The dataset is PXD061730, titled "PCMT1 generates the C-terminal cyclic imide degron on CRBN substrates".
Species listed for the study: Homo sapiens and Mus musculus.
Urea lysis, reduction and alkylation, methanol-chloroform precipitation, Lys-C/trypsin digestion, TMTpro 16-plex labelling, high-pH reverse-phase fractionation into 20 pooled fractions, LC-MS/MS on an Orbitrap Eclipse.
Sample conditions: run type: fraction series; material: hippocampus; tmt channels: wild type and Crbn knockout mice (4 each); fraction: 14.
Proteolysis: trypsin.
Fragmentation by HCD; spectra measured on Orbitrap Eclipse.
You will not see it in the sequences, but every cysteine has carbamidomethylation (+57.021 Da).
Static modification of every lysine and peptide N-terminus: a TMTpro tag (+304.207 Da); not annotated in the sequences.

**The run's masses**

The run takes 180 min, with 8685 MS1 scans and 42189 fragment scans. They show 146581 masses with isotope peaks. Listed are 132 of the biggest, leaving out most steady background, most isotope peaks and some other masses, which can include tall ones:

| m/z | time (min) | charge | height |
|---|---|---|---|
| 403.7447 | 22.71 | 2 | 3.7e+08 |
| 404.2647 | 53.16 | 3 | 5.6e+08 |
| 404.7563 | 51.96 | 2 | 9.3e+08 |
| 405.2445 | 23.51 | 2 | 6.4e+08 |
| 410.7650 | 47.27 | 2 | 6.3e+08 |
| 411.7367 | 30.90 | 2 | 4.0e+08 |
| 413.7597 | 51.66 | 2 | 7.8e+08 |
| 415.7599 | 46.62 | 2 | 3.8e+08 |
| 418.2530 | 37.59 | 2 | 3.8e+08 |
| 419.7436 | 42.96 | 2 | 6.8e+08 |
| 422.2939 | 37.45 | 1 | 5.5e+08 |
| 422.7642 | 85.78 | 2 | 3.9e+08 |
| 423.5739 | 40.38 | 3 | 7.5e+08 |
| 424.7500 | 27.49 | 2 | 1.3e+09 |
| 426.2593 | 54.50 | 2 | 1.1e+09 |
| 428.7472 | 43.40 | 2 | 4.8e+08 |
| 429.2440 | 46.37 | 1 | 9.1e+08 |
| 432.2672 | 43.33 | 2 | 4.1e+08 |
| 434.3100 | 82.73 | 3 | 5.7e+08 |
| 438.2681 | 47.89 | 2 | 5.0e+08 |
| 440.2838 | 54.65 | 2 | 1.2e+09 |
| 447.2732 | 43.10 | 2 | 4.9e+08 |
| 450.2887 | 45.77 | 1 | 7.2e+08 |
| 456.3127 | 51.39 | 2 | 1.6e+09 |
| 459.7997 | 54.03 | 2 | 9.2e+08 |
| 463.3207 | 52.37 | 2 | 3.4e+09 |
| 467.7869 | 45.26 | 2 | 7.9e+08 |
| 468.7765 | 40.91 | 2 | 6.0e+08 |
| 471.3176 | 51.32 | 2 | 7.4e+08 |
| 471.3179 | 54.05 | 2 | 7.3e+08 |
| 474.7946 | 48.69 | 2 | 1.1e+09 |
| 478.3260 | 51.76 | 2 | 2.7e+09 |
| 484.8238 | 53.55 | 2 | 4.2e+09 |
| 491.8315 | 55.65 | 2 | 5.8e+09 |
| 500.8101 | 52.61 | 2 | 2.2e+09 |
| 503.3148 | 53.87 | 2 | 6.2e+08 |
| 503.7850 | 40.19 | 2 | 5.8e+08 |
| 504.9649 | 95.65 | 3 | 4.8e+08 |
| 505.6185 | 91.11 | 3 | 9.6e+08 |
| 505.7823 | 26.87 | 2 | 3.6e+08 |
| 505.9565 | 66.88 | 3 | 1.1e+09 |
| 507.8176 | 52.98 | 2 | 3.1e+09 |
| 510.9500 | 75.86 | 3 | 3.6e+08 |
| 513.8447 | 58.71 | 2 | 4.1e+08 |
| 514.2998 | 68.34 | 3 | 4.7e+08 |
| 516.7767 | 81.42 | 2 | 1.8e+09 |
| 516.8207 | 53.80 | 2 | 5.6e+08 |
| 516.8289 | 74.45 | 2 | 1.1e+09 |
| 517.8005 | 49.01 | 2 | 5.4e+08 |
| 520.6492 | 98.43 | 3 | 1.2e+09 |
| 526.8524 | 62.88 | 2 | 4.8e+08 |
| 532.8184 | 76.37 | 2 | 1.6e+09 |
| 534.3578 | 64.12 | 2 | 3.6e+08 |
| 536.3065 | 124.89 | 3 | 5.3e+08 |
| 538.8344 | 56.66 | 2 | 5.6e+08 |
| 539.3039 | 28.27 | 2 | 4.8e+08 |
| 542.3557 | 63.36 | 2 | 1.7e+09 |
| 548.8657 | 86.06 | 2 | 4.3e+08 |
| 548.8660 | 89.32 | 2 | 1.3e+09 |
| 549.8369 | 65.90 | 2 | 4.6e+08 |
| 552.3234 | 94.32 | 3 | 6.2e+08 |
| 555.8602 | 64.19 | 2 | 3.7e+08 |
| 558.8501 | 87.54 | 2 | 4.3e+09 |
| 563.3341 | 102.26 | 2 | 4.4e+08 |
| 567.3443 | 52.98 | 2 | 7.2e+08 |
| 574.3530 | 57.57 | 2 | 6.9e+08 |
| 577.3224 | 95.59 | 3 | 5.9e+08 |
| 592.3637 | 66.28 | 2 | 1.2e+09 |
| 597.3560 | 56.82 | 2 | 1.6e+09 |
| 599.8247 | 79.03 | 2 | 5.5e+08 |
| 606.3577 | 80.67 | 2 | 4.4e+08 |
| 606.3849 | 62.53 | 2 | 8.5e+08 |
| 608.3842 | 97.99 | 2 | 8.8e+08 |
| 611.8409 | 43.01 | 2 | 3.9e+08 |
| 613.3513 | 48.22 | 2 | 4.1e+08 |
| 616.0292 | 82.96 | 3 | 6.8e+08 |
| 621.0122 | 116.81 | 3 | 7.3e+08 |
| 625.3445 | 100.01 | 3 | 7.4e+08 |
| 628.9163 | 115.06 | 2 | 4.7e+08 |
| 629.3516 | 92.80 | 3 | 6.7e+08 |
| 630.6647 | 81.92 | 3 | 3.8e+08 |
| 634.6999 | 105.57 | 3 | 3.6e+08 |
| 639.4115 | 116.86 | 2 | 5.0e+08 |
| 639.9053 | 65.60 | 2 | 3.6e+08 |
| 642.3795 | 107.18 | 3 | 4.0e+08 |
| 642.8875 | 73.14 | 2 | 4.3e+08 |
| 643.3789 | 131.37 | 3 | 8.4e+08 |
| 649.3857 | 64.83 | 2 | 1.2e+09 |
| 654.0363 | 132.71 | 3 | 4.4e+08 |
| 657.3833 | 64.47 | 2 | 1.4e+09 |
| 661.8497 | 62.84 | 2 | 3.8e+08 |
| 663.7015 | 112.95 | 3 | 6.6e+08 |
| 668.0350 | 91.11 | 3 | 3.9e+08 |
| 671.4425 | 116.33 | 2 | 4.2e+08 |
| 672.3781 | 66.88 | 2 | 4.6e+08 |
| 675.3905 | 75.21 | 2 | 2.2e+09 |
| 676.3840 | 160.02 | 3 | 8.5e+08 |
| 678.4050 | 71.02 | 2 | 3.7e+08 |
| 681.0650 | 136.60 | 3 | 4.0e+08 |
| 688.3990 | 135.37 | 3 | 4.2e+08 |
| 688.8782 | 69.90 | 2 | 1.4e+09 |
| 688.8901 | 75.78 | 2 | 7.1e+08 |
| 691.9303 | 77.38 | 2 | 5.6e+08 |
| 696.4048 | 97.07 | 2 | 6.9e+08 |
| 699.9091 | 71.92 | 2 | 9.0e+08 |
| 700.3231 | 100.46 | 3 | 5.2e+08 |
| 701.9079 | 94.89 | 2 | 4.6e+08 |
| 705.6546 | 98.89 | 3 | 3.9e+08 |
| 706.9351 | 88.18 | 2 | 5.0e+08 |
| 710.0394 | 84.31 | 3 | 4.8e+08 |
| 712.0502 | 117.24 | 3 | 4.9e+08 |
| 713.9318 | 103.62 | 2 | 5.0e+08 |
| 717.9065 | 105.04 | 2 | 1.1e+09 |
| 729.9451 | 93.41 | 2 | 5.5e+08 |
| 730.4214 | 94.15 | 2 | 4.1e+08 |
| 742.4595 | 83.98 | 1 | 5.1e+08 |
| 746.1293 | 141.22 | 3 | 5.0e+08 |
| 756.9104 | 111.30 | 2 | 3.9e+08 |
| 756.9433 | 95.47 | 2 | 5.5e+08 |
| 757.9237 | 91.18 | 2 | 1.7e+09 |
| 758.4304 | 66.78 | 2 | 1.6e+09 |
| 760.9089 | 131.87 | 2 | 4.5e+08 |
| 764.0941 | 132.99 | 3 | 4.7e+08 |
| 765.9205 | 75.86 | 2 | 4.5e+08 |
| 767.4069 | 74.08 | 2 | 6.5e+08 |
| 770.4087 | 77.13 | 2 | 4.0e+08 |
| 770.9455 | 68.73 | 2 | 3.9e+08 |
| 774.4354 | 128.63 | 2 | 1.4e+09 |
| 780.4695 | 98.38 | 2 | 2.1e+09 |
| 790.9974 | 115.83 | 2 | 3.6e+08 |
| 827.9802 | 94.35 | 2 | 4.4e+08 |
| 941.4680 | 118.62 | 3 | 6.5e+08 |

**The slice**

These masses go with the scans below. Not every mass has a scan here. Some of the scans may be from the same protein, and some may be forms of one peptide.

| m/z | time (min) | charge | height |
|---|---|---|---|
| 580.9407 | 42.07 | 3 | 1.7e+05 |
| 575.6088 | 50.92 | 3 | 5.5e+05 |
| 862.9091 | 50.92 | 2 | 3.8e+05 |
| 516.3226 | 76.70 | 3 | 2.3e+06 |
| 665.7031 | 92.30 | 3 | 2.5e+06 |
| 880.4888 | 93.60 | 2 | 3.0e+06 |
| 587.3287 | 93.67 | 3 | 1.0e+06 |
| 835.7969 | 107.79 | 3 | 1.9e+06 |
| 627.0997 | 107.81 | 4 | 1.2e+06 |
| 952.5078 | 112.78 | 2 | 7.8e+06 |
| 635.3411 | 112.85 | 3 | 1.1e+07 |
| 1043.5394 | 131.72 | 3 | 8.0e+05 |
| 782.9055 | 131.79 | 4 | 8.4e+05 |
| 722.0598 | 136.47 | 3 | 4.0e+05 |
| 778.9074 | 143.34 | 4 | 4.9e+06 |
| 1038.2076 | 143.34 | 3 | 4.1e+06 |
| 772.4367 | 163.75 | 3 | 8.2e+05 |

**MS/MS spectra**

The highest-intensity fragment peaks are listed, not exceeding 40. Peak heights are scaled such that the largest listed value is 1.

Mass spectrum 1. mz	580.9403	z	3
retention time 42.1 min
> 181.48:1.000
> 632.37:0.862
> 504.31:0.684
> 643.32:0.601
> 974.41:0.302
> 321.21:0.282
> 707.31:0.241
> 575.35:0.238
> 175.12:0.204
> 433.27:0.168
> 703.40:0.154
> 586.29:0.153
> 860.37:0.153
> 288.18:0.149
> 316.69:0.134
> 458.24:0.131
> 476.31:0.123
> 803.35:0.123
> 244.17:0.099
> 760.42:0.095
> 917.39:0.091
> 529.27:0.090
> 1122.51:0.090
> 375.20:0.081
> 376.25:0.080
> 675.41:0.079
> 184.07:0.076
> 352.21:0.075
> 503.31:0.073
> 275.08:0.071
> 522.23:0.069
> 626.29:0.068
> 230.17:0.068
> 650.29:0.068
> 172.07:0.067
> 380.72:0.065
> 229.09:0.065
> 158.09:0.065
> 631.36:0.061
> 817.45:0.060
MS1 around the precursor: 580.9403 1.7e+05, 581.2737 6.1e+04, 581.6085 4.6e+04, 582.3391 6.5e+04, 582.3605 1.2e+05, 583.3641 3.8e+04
First choice: AGAAGAGGGCGGAM[Oxidation]AER 0.99
Source protein: Isoform 3 of Echinoderm microtubule-associated protein-like 2 (Eml2, Q7TNG5-3)
Annotated peaks: 158.09 [y1-NH3], 172.07 [int. GGG], 175.12 [y1], 275.08 [int. GGC], 375.20 [y3], 376.25 [b1], 433.27 [b2], 458.24 [y4-CH4SO], 476.31 [a3], 504.31 [b3], 522.23 [y4], 529.27 [y5-CH4SO], 575.35 [b4], 586.29 [y6-CH4SO], 632.37 [b5], 643.32 [y7-CH4SO], 650.29 [y6], 675.41 [a6], 703.40 [b6], 707.31 [y7], 760.42 [b7], 803.35 [y8-CH4SO], 817.45 [b8], 860.37 [y9-CH4SO], 917.39 [y10-CH4SO], 974.41 [y11-CH4SO]

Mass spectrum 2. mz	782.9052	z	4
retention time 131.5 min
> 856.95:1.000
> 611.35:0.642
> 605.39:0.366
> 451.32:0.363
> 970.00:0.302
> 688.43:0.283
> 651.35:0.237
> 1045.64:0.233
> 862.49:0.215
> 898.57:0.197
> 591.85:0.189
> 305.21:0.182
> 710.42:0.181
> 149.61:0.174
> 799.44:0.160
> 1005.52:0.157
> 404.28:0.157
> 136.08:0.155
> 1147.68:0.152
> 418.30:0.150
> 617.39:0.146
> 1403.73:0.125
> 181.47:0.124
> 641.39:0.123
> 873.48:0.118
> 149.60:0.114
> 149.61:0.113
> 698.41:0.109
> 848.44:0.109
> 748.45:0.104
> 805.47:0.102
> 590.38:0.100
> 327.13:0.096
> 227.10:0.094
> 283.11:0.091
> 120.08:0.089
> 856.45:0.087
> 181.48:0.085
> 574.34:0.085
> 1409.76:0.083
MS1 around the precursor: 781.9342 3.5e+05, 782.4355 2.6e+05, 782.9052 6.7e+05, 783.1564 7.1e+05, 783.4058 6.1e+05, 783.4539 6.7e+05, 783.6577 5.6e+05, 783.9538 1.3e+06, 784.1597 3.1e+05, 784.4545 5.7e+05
First choice: VVNAPIFHVNSDDPEAVM[Oxidation]YVCK 0.99
Source protein: 2-oxoglutarate dehydrogenase complex component E1 (Ogdh, Q60597)
Annotated peaks: 120.08 [immonium F], 136.08 [immonium Y], 227.10 [int. PE], 305.21 [intact tag], 404.28 [b1], 451.32 [y1], 591.85 [b8 2+], 611.35 [y2], 617.39 [b3], 641.39 [b9 2+], 688.43 [b4], 698.41 [b10 2+], 710.42 [y3], 799.44 [b12 2+], 848.44 [b13-NH3 2+], 856.45 [y4-NH3], 856.95 [b13 2+], 873.48 [y4], 898.57 [b6], 970.00 [b15 2+], 1005.52 [b16 2+], 1045.64 [b7]

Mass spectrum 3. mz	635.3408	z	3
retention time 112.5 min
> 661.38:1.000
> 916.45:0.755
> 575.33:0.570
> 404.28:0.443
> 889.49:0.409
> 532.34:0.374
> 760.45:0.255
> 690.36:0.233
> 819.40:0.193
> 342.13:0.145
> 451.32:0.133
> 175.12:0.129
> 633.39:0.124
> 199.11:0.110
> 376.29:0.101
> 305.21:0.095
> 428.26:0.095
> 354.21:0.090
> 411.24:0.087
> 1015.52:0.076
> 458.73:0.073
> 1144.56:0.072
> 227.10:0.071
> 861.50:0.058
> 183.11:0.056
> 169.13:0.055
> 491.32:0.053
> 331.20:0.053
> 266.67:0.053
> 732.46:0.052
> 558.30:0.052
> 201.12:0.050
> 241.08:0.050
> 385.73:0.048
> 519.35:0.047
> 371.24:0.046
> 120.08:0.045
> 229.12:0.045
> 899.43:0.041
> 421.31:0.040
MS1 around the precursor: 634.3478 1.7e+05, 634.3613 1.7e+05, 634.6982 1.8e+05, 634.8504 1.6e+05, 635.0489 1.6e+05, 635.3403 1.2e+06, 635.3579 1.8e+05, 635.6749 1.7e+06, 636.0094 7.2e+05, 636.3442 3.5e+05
First choice: VQEVEVPEDFGPVR 0.99
Source protein: Isoform 3 of Echinoderm microtubule-associated protein-like 2 (Eml2, Q7TNG5-3) (or a close relative)
Annotated peaks: 120.08 [immonium F], 175.12 [y1], 199.11 [int. PE-CO], 201.12 [int. EV-CO], 227.10 [int. PE], 229.12 [int. EV], 305.21 [intact tag], 342.13 [int. PED], 354.21 [y3-NH3], 371.24 [y3], 376.29 [a1], 404.28 [b1], 411.24 [y4-NH3], 428.26 [y4], 458.73 [y8 2+], 532.34 [b2], 558.30 [y5-NH3], 575.33 [y5], 633.39 [a3], 661.38 [b3], 690.36 [y6], 732.46 [a4], 760.45 [b4], 819.40 [y7], 861.50 [a5], 889.49 [b5], 899.43 [y8-NH3], 916.45 [y8], 1015.52 [y9], 1144.56 [y10]

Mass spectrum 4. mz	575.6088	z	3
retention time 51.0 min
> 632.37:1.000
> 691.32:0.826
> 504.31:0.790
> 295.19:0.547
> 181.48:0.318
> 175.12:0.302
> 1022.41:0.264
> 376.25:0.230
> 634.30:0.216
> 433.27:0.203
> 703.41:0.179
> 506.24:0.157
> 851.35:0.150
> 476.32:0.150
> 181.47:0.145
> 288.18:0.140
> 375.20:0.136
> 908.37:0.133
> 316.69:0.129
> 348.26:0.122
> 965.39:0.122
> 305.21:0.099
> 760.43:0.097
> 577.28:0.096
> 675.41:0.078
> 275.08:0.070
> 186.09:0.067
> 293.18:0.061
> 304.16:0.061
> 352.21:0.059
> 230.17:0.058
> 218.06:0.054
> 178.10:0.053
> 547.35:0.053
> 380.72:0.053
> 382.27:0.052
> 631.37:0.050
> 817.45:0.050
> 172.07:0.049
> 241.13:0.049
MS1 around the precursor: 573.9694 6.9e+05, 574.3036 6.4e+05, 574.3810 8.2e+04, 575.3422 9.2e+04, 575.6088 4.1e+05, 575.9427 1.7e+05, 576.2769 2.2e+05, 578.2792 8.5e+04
Against scan 1, this peptide measures about 15.99 Da lighter. The peaks in common include scan 1's b2, b3, b5, b6, b7, b8, y1 and y3. Moved by the same mass: that scan's y4 to 506.24, y6 to 634.30, y7 to 691.32.
First choice: AGAAGAGGGCGGAMAER 0.99
Source protein: Isoform 3 of Echinoderm microtubule-associated protein-like 2 (Eml2, Q7TNG5-3)
Annotated peaks: 172.07 [int. GGG], 175.12 [y1], 186.09 [int. GAG], 218.06 [int. GC], 275.08 [int. GGC], 304.16 [y2], 305.21 [intact tag], 348.26 [a1], 375.20 [y3], 376.25 [b1], 433.27 [b2], 476.32 [a3], 504.31 [b3], 506.24 [y4], 577.28 [y5], 632.37 [b5], 634.30 [y6], 675.41 [a6], 691.32 [y7], 703.41 [b6], 760.43 [b7], 817.45 [b8], 851.35 [y8], 908.37 [y9], 965.39 [y10], 1022.41 [y11]

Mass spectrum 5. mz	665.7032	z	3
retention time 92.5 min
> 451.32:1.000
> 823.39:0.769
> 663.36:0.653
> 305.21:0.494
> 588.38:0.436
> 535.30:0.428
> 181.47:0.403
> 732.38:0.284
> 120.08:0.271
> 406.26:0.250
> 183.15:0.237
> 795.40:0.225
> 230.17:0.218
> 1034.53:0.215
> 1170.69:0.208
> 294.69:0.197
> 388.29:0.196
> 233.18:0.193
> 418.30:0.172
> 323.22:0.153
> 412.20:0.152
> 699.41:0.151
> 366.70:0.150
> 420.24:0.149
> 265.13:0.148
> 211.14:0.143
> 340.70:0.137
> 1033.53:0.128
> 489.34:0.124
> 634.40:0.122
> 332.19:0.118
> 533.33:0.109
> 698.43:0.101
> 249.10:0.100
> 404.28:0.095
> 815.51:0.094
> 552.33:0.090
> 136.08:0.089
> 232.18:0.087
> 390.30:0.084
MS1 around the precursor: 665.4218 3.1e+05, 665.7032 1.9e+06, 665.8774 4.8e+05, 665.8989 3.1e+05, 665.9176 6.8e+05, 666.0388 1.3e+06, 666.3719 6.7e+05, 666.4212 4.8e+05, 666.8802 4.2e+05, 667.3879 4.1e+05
First choice: TEQCPLFVQHK 0.99
Source protein: RING finger protein unkempt homolog (Unk, Q8BL48)
Annotated peaks: 120.08 [immonium F], 183.15 [int. PL-CO], 211.14 [int. PL], 294.69 [y2 2+], 305.21 [intact tag], 406.26 [b1], 451.32 [y1], 535.30 [b2], 588.38 [y2], 663.36 [b3], 698.43 [y3-H2O], 699.41 [y3-NH3], 795.40 [a4], 815.51 [y4], 823.39 [b4], 1033.53 [b6]

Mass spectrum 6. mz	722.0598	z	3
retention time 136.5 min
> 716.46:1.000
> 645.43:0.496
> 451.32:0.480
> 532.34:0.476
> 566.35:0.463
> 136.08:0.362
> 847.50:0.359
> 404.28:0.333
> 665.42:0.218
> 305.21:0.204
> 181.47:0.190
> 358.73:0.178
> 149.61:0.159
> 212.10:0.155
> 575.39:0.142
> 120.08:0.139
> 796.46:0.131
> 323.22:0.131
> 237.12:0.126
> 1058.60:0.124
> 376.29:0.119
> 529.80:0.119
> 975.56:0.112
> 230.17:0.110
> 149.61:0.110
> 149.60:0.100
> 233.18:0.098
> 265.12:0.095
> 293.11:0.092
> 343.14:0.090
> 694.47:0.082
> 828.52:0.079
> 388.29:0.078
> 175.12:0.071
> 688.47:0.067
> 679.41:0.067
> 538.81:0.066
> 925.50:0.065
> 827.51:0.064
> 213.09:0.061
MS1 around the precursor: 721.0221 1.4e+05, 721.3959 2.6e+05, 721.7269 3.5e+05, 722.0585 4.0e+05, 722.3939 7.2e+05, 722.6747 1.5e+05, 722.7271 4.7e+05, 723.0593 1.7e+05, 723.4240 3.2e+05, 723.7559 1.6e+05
First choice: VQLAMQTYEMVDK 0.99
Source protein: Inhibitor of growth protein 4 (Ing4, Q8C0D7) (or a close relative)
Annotated peaks: 136.08 [immonium Y], 237.12 [int. TY-CO], 265.12 [int. TY], 293.11 [int. YE], 305.21 [intact tag], 376.29 [a1], 404.28 [b1], 451.32 [y1], 532.34 [b2], 566.35 [y2], 645.43 [b3], 665.42 [y3], 688.47 [a4], 716.46 [b4], 796.46 [y4], 847.50 [b5], 925.50 [y5], 975.56 [b6], 1058.60 [b7-H2O]

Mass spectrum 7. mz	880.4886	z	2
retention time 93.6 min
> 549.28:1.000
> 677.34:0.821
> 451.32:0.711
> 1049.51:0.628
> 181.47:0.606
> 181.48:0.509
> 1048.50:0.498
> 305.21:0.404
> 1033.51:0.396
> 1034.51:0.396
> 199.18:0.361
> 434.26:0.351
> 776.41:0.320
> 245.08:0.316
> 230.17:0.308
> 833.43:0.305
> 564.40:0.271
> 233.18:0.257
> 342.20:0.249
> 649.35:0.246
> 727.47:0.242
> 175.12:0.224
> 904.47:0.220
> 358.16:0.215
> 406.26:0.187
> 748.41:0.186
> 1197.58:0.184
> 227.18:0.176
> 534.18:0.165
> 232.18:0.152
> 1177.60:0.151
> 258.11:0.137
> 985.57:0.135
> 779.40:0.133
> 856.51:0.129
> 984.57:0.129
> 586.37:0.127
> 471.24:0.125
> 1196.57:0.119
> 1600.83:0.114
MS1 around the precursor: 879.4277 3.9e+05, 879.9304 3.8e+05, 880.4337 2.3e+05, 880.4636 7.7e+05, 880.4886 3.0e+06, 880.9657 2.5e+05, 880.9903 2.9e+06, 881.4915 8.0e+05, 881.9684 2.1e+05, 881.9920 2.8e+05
First choice: EDQVGAEYLK 0.99
Source protein: RING finger protein unkempt homolog (Unk, Q8BL48)
Annotated peaks: 258.11 [int. GAE], 305.21 [intact tag], 406.26 [a1], 434.26 [b1], 451.32 [y1], 549.28 [b2], 564.40 [y2], 649.35 [a3], 677.34 [b3], 727.47 [y3], 748.41 [a4], 776.41 [b4], 833.43 [b5], 856.51 [y4], 904.47 [b6], 984.57 [y6], 985.57 [y6 13C], 1033.51 [b7], 1034.51 [b7 13C], 1196.57 [b8]

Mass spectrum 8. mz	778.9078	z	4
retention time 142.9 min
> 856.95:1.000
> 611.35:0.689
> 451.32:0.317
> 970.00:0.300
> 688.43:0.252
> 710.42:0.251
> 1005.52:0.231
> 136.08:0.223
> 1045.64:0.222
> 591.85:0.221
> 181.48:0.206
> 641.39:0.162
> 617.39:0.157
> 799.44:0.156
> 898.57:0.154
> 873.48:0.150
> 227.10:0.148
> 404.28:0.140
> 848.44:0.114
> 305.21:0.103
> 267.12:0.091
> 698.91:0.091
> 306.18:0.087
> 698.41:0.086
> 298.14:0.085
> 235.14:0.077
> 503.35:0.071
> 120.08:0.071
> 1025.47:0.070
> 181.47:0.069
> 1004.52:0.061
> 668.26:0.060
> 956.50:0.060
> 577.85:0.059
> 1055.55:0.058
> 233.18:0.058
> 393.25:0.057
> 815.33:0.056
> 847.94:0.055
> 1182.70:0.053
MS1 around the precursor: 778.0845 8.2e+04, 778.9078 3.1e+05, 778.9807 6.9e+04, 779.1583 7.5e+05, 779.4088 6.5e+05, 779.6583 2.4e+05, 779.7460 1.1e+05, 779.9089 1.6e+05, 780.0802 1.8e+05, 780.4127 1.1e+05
Against scan 2, the neutral mass is about 15.99 Da lighter. Recurring here: scan 2's b12 2+, b13 2+, b15 2+, b16 2+, y1, y2, y3 and y4.
First choice: VVNAPIFHVNSDDPEAVMYVCK 0.99
Source protein: 2-oxoglutarate dehydrogenase complex component E1 (Ogdh, Q60597)
Annotated peaks: 120.08 [immonium F], 136.08 [immonium Y], 227.10 [int. PE], 298.14 [int. PEA], 305.21 [intact tag], 306.18 [y2 2+], 404.28 [b1], 451.32 [y1], 503.35 [b2], 591.85 [b8 2+], 611.35 [y2], 617.39 [b3], 641.39 [b9 2+], 688.43 [b4], 698.41 [b10 2+], 698.91 [b10 2+ 13C], 710.42 [y3], 799.44 [b12 2+], 847.94 [b13-H2O 2+], 848.44 [b13-NH3 2+], 856.95 [b13 2+], 873.48 [y4], 898.57 [b6], 970.00 [b15 2+], 1004.52 [y5], 1005.52 [b16 2+], 1045.64 [b7], 1182.70 [b8]

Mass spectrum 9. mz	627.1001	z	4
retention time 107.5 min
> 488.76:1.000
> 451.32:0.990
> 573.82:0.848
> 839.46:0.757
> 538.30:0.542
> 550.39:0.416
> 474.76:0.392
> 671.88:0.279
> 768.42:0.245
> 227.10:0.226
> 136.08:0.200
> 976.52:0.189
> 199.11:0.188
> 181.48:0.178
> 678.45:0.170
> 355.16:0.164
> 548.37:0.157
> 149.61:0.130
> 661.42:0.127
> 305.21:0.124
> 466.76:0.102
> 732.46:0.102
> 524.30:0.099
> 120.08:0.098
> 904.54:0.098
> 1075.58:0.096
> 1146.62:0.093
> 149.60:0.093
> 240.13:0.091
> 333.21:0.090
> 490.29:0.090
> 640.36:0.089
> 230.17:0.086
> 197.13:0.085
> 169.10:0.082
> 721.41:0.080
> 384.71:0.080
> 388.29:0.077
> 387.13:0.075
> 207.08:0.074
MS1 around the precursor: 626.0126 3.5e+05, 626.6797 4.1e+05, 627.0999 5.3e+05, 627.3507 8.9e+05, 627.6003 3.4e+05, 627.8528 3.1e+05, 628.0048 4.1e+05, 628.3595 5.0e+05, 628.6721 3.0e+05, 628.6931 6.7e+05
First choice: STFQAHVAPVVCPEQVK 0.99
Source protein: Protein IMPACT (Impact, O55091)
Annotated peaks: 120.08 [immonium F], 169.10 [int. AP], 197.13 [int. PV], 199.11 [int. PE-CO], 227.10 [int. PE], 305.21 [intact tag], 355.16 [int. PEQ], 387.13 [int. CPE], 451.32 [y1], 488.76 [b6 2+], 538.30 [b7 2+], 550.39 [y2], 573.82 [b8 2+], 640.36 [b3], 661.42 [y3-NH3], 671.88 [b10 2+], 678.45 [y3], 721.41 [b11 2+], 768.42 [b4], 839.46 [b5], 904.54 [y5], 976.52 [b6], 1075.58 [b7], 1146.62 [b8]

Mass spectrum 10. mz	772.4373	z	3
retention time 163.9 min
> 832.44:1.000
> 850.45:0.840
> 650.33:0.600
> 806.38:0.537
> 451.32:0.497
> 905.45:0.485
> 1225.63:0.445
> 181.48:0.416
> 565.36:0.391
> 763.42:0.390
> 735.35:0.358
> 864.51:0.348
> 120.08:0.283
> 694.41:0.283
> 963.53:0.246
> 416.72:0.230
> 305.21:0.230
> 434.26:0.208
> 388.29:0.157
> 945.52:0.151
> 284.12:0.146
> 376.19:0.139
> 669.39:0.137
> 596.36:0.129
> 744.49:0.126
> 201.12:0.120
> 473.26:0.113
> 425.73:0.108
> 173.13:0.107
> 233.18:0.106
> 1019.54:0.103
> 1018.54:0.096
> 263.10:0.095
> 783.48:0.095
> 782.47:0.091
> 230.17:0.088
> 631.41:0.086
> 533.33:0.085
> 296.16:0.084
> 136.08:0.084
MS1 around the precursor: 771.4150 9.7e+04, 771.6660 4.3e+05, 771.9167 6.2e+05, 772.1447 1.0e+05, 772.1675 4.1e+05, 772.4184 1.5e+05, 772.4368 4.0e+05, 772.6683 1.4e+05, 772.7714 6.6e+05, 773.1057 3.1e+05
First choice: ETDLSIFDLIGLENK 0.99
Source protein: E1A-binding protein p400 (Ep400, Q8CHI8)
Annotated peaks: 120.08 [immonium F], 173.13 [int. LS-CO], 201.12 [int. LS], 263.10 [int. FD], 305.21 [intact tag], 376.19 [int. IFD], 434.26 [b1], 451.32 [y1], 565.36 [y2], 650.33 [b3], 694.41 [y3], 763.42 [b4], 832.44 [b5-H2O], 850.45 [b5], 864.51 [y5], 945.52 [b6-H2O], 963.53 [b6], 1225.63 [b8]

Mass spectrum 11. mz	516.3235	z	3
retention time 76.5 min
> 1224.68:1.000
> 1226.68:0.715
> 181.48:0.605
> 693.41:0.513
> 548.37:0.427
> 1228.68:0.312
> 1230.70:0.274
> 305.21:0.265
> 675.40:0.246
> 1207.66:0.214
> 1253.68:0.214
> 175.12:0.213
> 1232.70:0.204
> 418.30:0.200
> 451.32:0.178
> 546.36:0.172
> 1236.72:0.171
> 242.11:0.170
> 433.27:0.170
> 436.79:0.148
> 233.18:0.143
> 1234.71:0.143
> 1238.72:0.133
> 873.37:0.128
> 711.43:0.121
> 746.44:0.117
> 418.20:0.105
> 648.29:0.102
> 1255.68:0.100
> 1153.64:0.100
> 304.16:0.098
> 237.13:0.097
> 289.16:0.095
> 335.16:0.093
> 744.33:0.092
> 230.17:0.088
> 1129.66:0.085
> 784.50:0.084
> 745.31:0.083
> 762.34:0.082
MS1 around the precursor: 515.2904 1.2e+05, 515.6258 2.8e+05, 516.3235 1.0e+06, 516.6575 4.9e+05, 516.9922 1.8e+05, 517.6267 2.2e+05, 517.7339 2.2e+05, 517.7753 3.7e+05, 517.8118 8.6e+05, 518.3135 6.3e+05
First choice: LQEAPRPK 0.99
Source protein: E1A-binding protein p400 (Ep400, Q8CHI8)
Annotated peaks: 305.21 [intact tag], 418.30 [b1], 436.79 [y5 2+], 451.32 [y1], 546.36 [b2], 548.37 [y2], 675.40 [b3], 746.44 [b4], 784.50 [y4-NH3], 1129.66 [y7]

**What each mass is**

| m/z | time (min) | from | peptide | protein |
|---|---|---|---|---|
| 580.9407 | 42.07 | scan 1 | AGAAGAGGGCGGAM[Oxidation]AER | Eml2 |
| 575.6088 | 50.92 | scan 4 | AGAAGAGGGCGGAMAER | Eml2 |
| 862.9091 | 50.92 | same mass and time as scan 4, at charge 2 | AGAAGAGGGCGGAMAER | Eml2 |
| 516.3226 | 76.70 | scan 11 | LQEAPRPK | Ep400 |
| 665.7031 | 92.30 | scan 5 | TEQCPLFVQHK | Unk |
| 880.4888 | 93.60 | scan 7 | EDQVGAEYLK | Unk |
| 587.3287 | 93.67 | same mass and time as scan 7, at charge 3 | EDQVGAEYLK | Unk |
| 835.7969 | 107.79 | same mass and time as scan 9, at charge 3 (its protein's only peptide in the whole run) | STFQAHVAPVVCPEQVK | Impact (rests on one peptide) |
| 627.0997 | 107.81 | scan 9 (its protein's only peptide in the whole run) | STFQAHVAPVVCPEQVK | Impact (rests on one peptide) |
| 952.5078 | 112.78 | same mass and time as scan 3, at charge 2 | VQEVEVPEDFGPVR | Eml2 (or a close relative) |
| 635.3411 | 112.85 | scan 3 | VQEVEVPEDFGPVR | Eml2 (or a close relative) |
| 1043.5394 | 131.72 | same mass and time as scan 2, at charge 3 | VVNAPIFHVNSDDPEAVM[Oxidation]YVCK | Ogdh |
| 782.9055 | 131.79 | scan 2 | VVNAPIFHVNSDDPEAVM[Oxidation]YVCK | Ogdh |
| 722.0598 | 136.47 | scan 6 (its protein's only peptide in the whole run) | VQLAMQTYEMVDK | Ing4 (or a close relative) (rests on one peptide) |
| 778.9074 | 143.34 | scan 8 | VVNAPIFHVNSDDPEAVMYVCK | Ogdh |
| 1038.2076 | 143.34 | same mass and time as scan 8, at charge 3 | VVNAPIFHVNSDDPEAVMYVCK | Ogdh |
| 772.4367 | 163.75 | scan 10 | ETDLSIFDLIGLENK | Ep400 |

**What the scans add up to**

- Scans 1, 3 and 4: 2 peptides of Isoform 3 of Echinoderm microtubule-associated protein-like 2 (Eml2, Q7TNG5-3). These scans cover residues 15-31 and 520-533 of its 841 residues. 1 of the peptides could also come from a close relative.
- Scans 5 and 7: 2 peptides of RING finger protein unkempt homolog (Unk, Q8BL48). These scans cover residues 42-52 and 421-430 of its 810 residues.
- Scans 10 and 11: 2 peptides of E1A-binding protein p400 (Ep400, Q8CHI8). These scans cover residues 801-808 and 1406-1420 of its 3072 residues.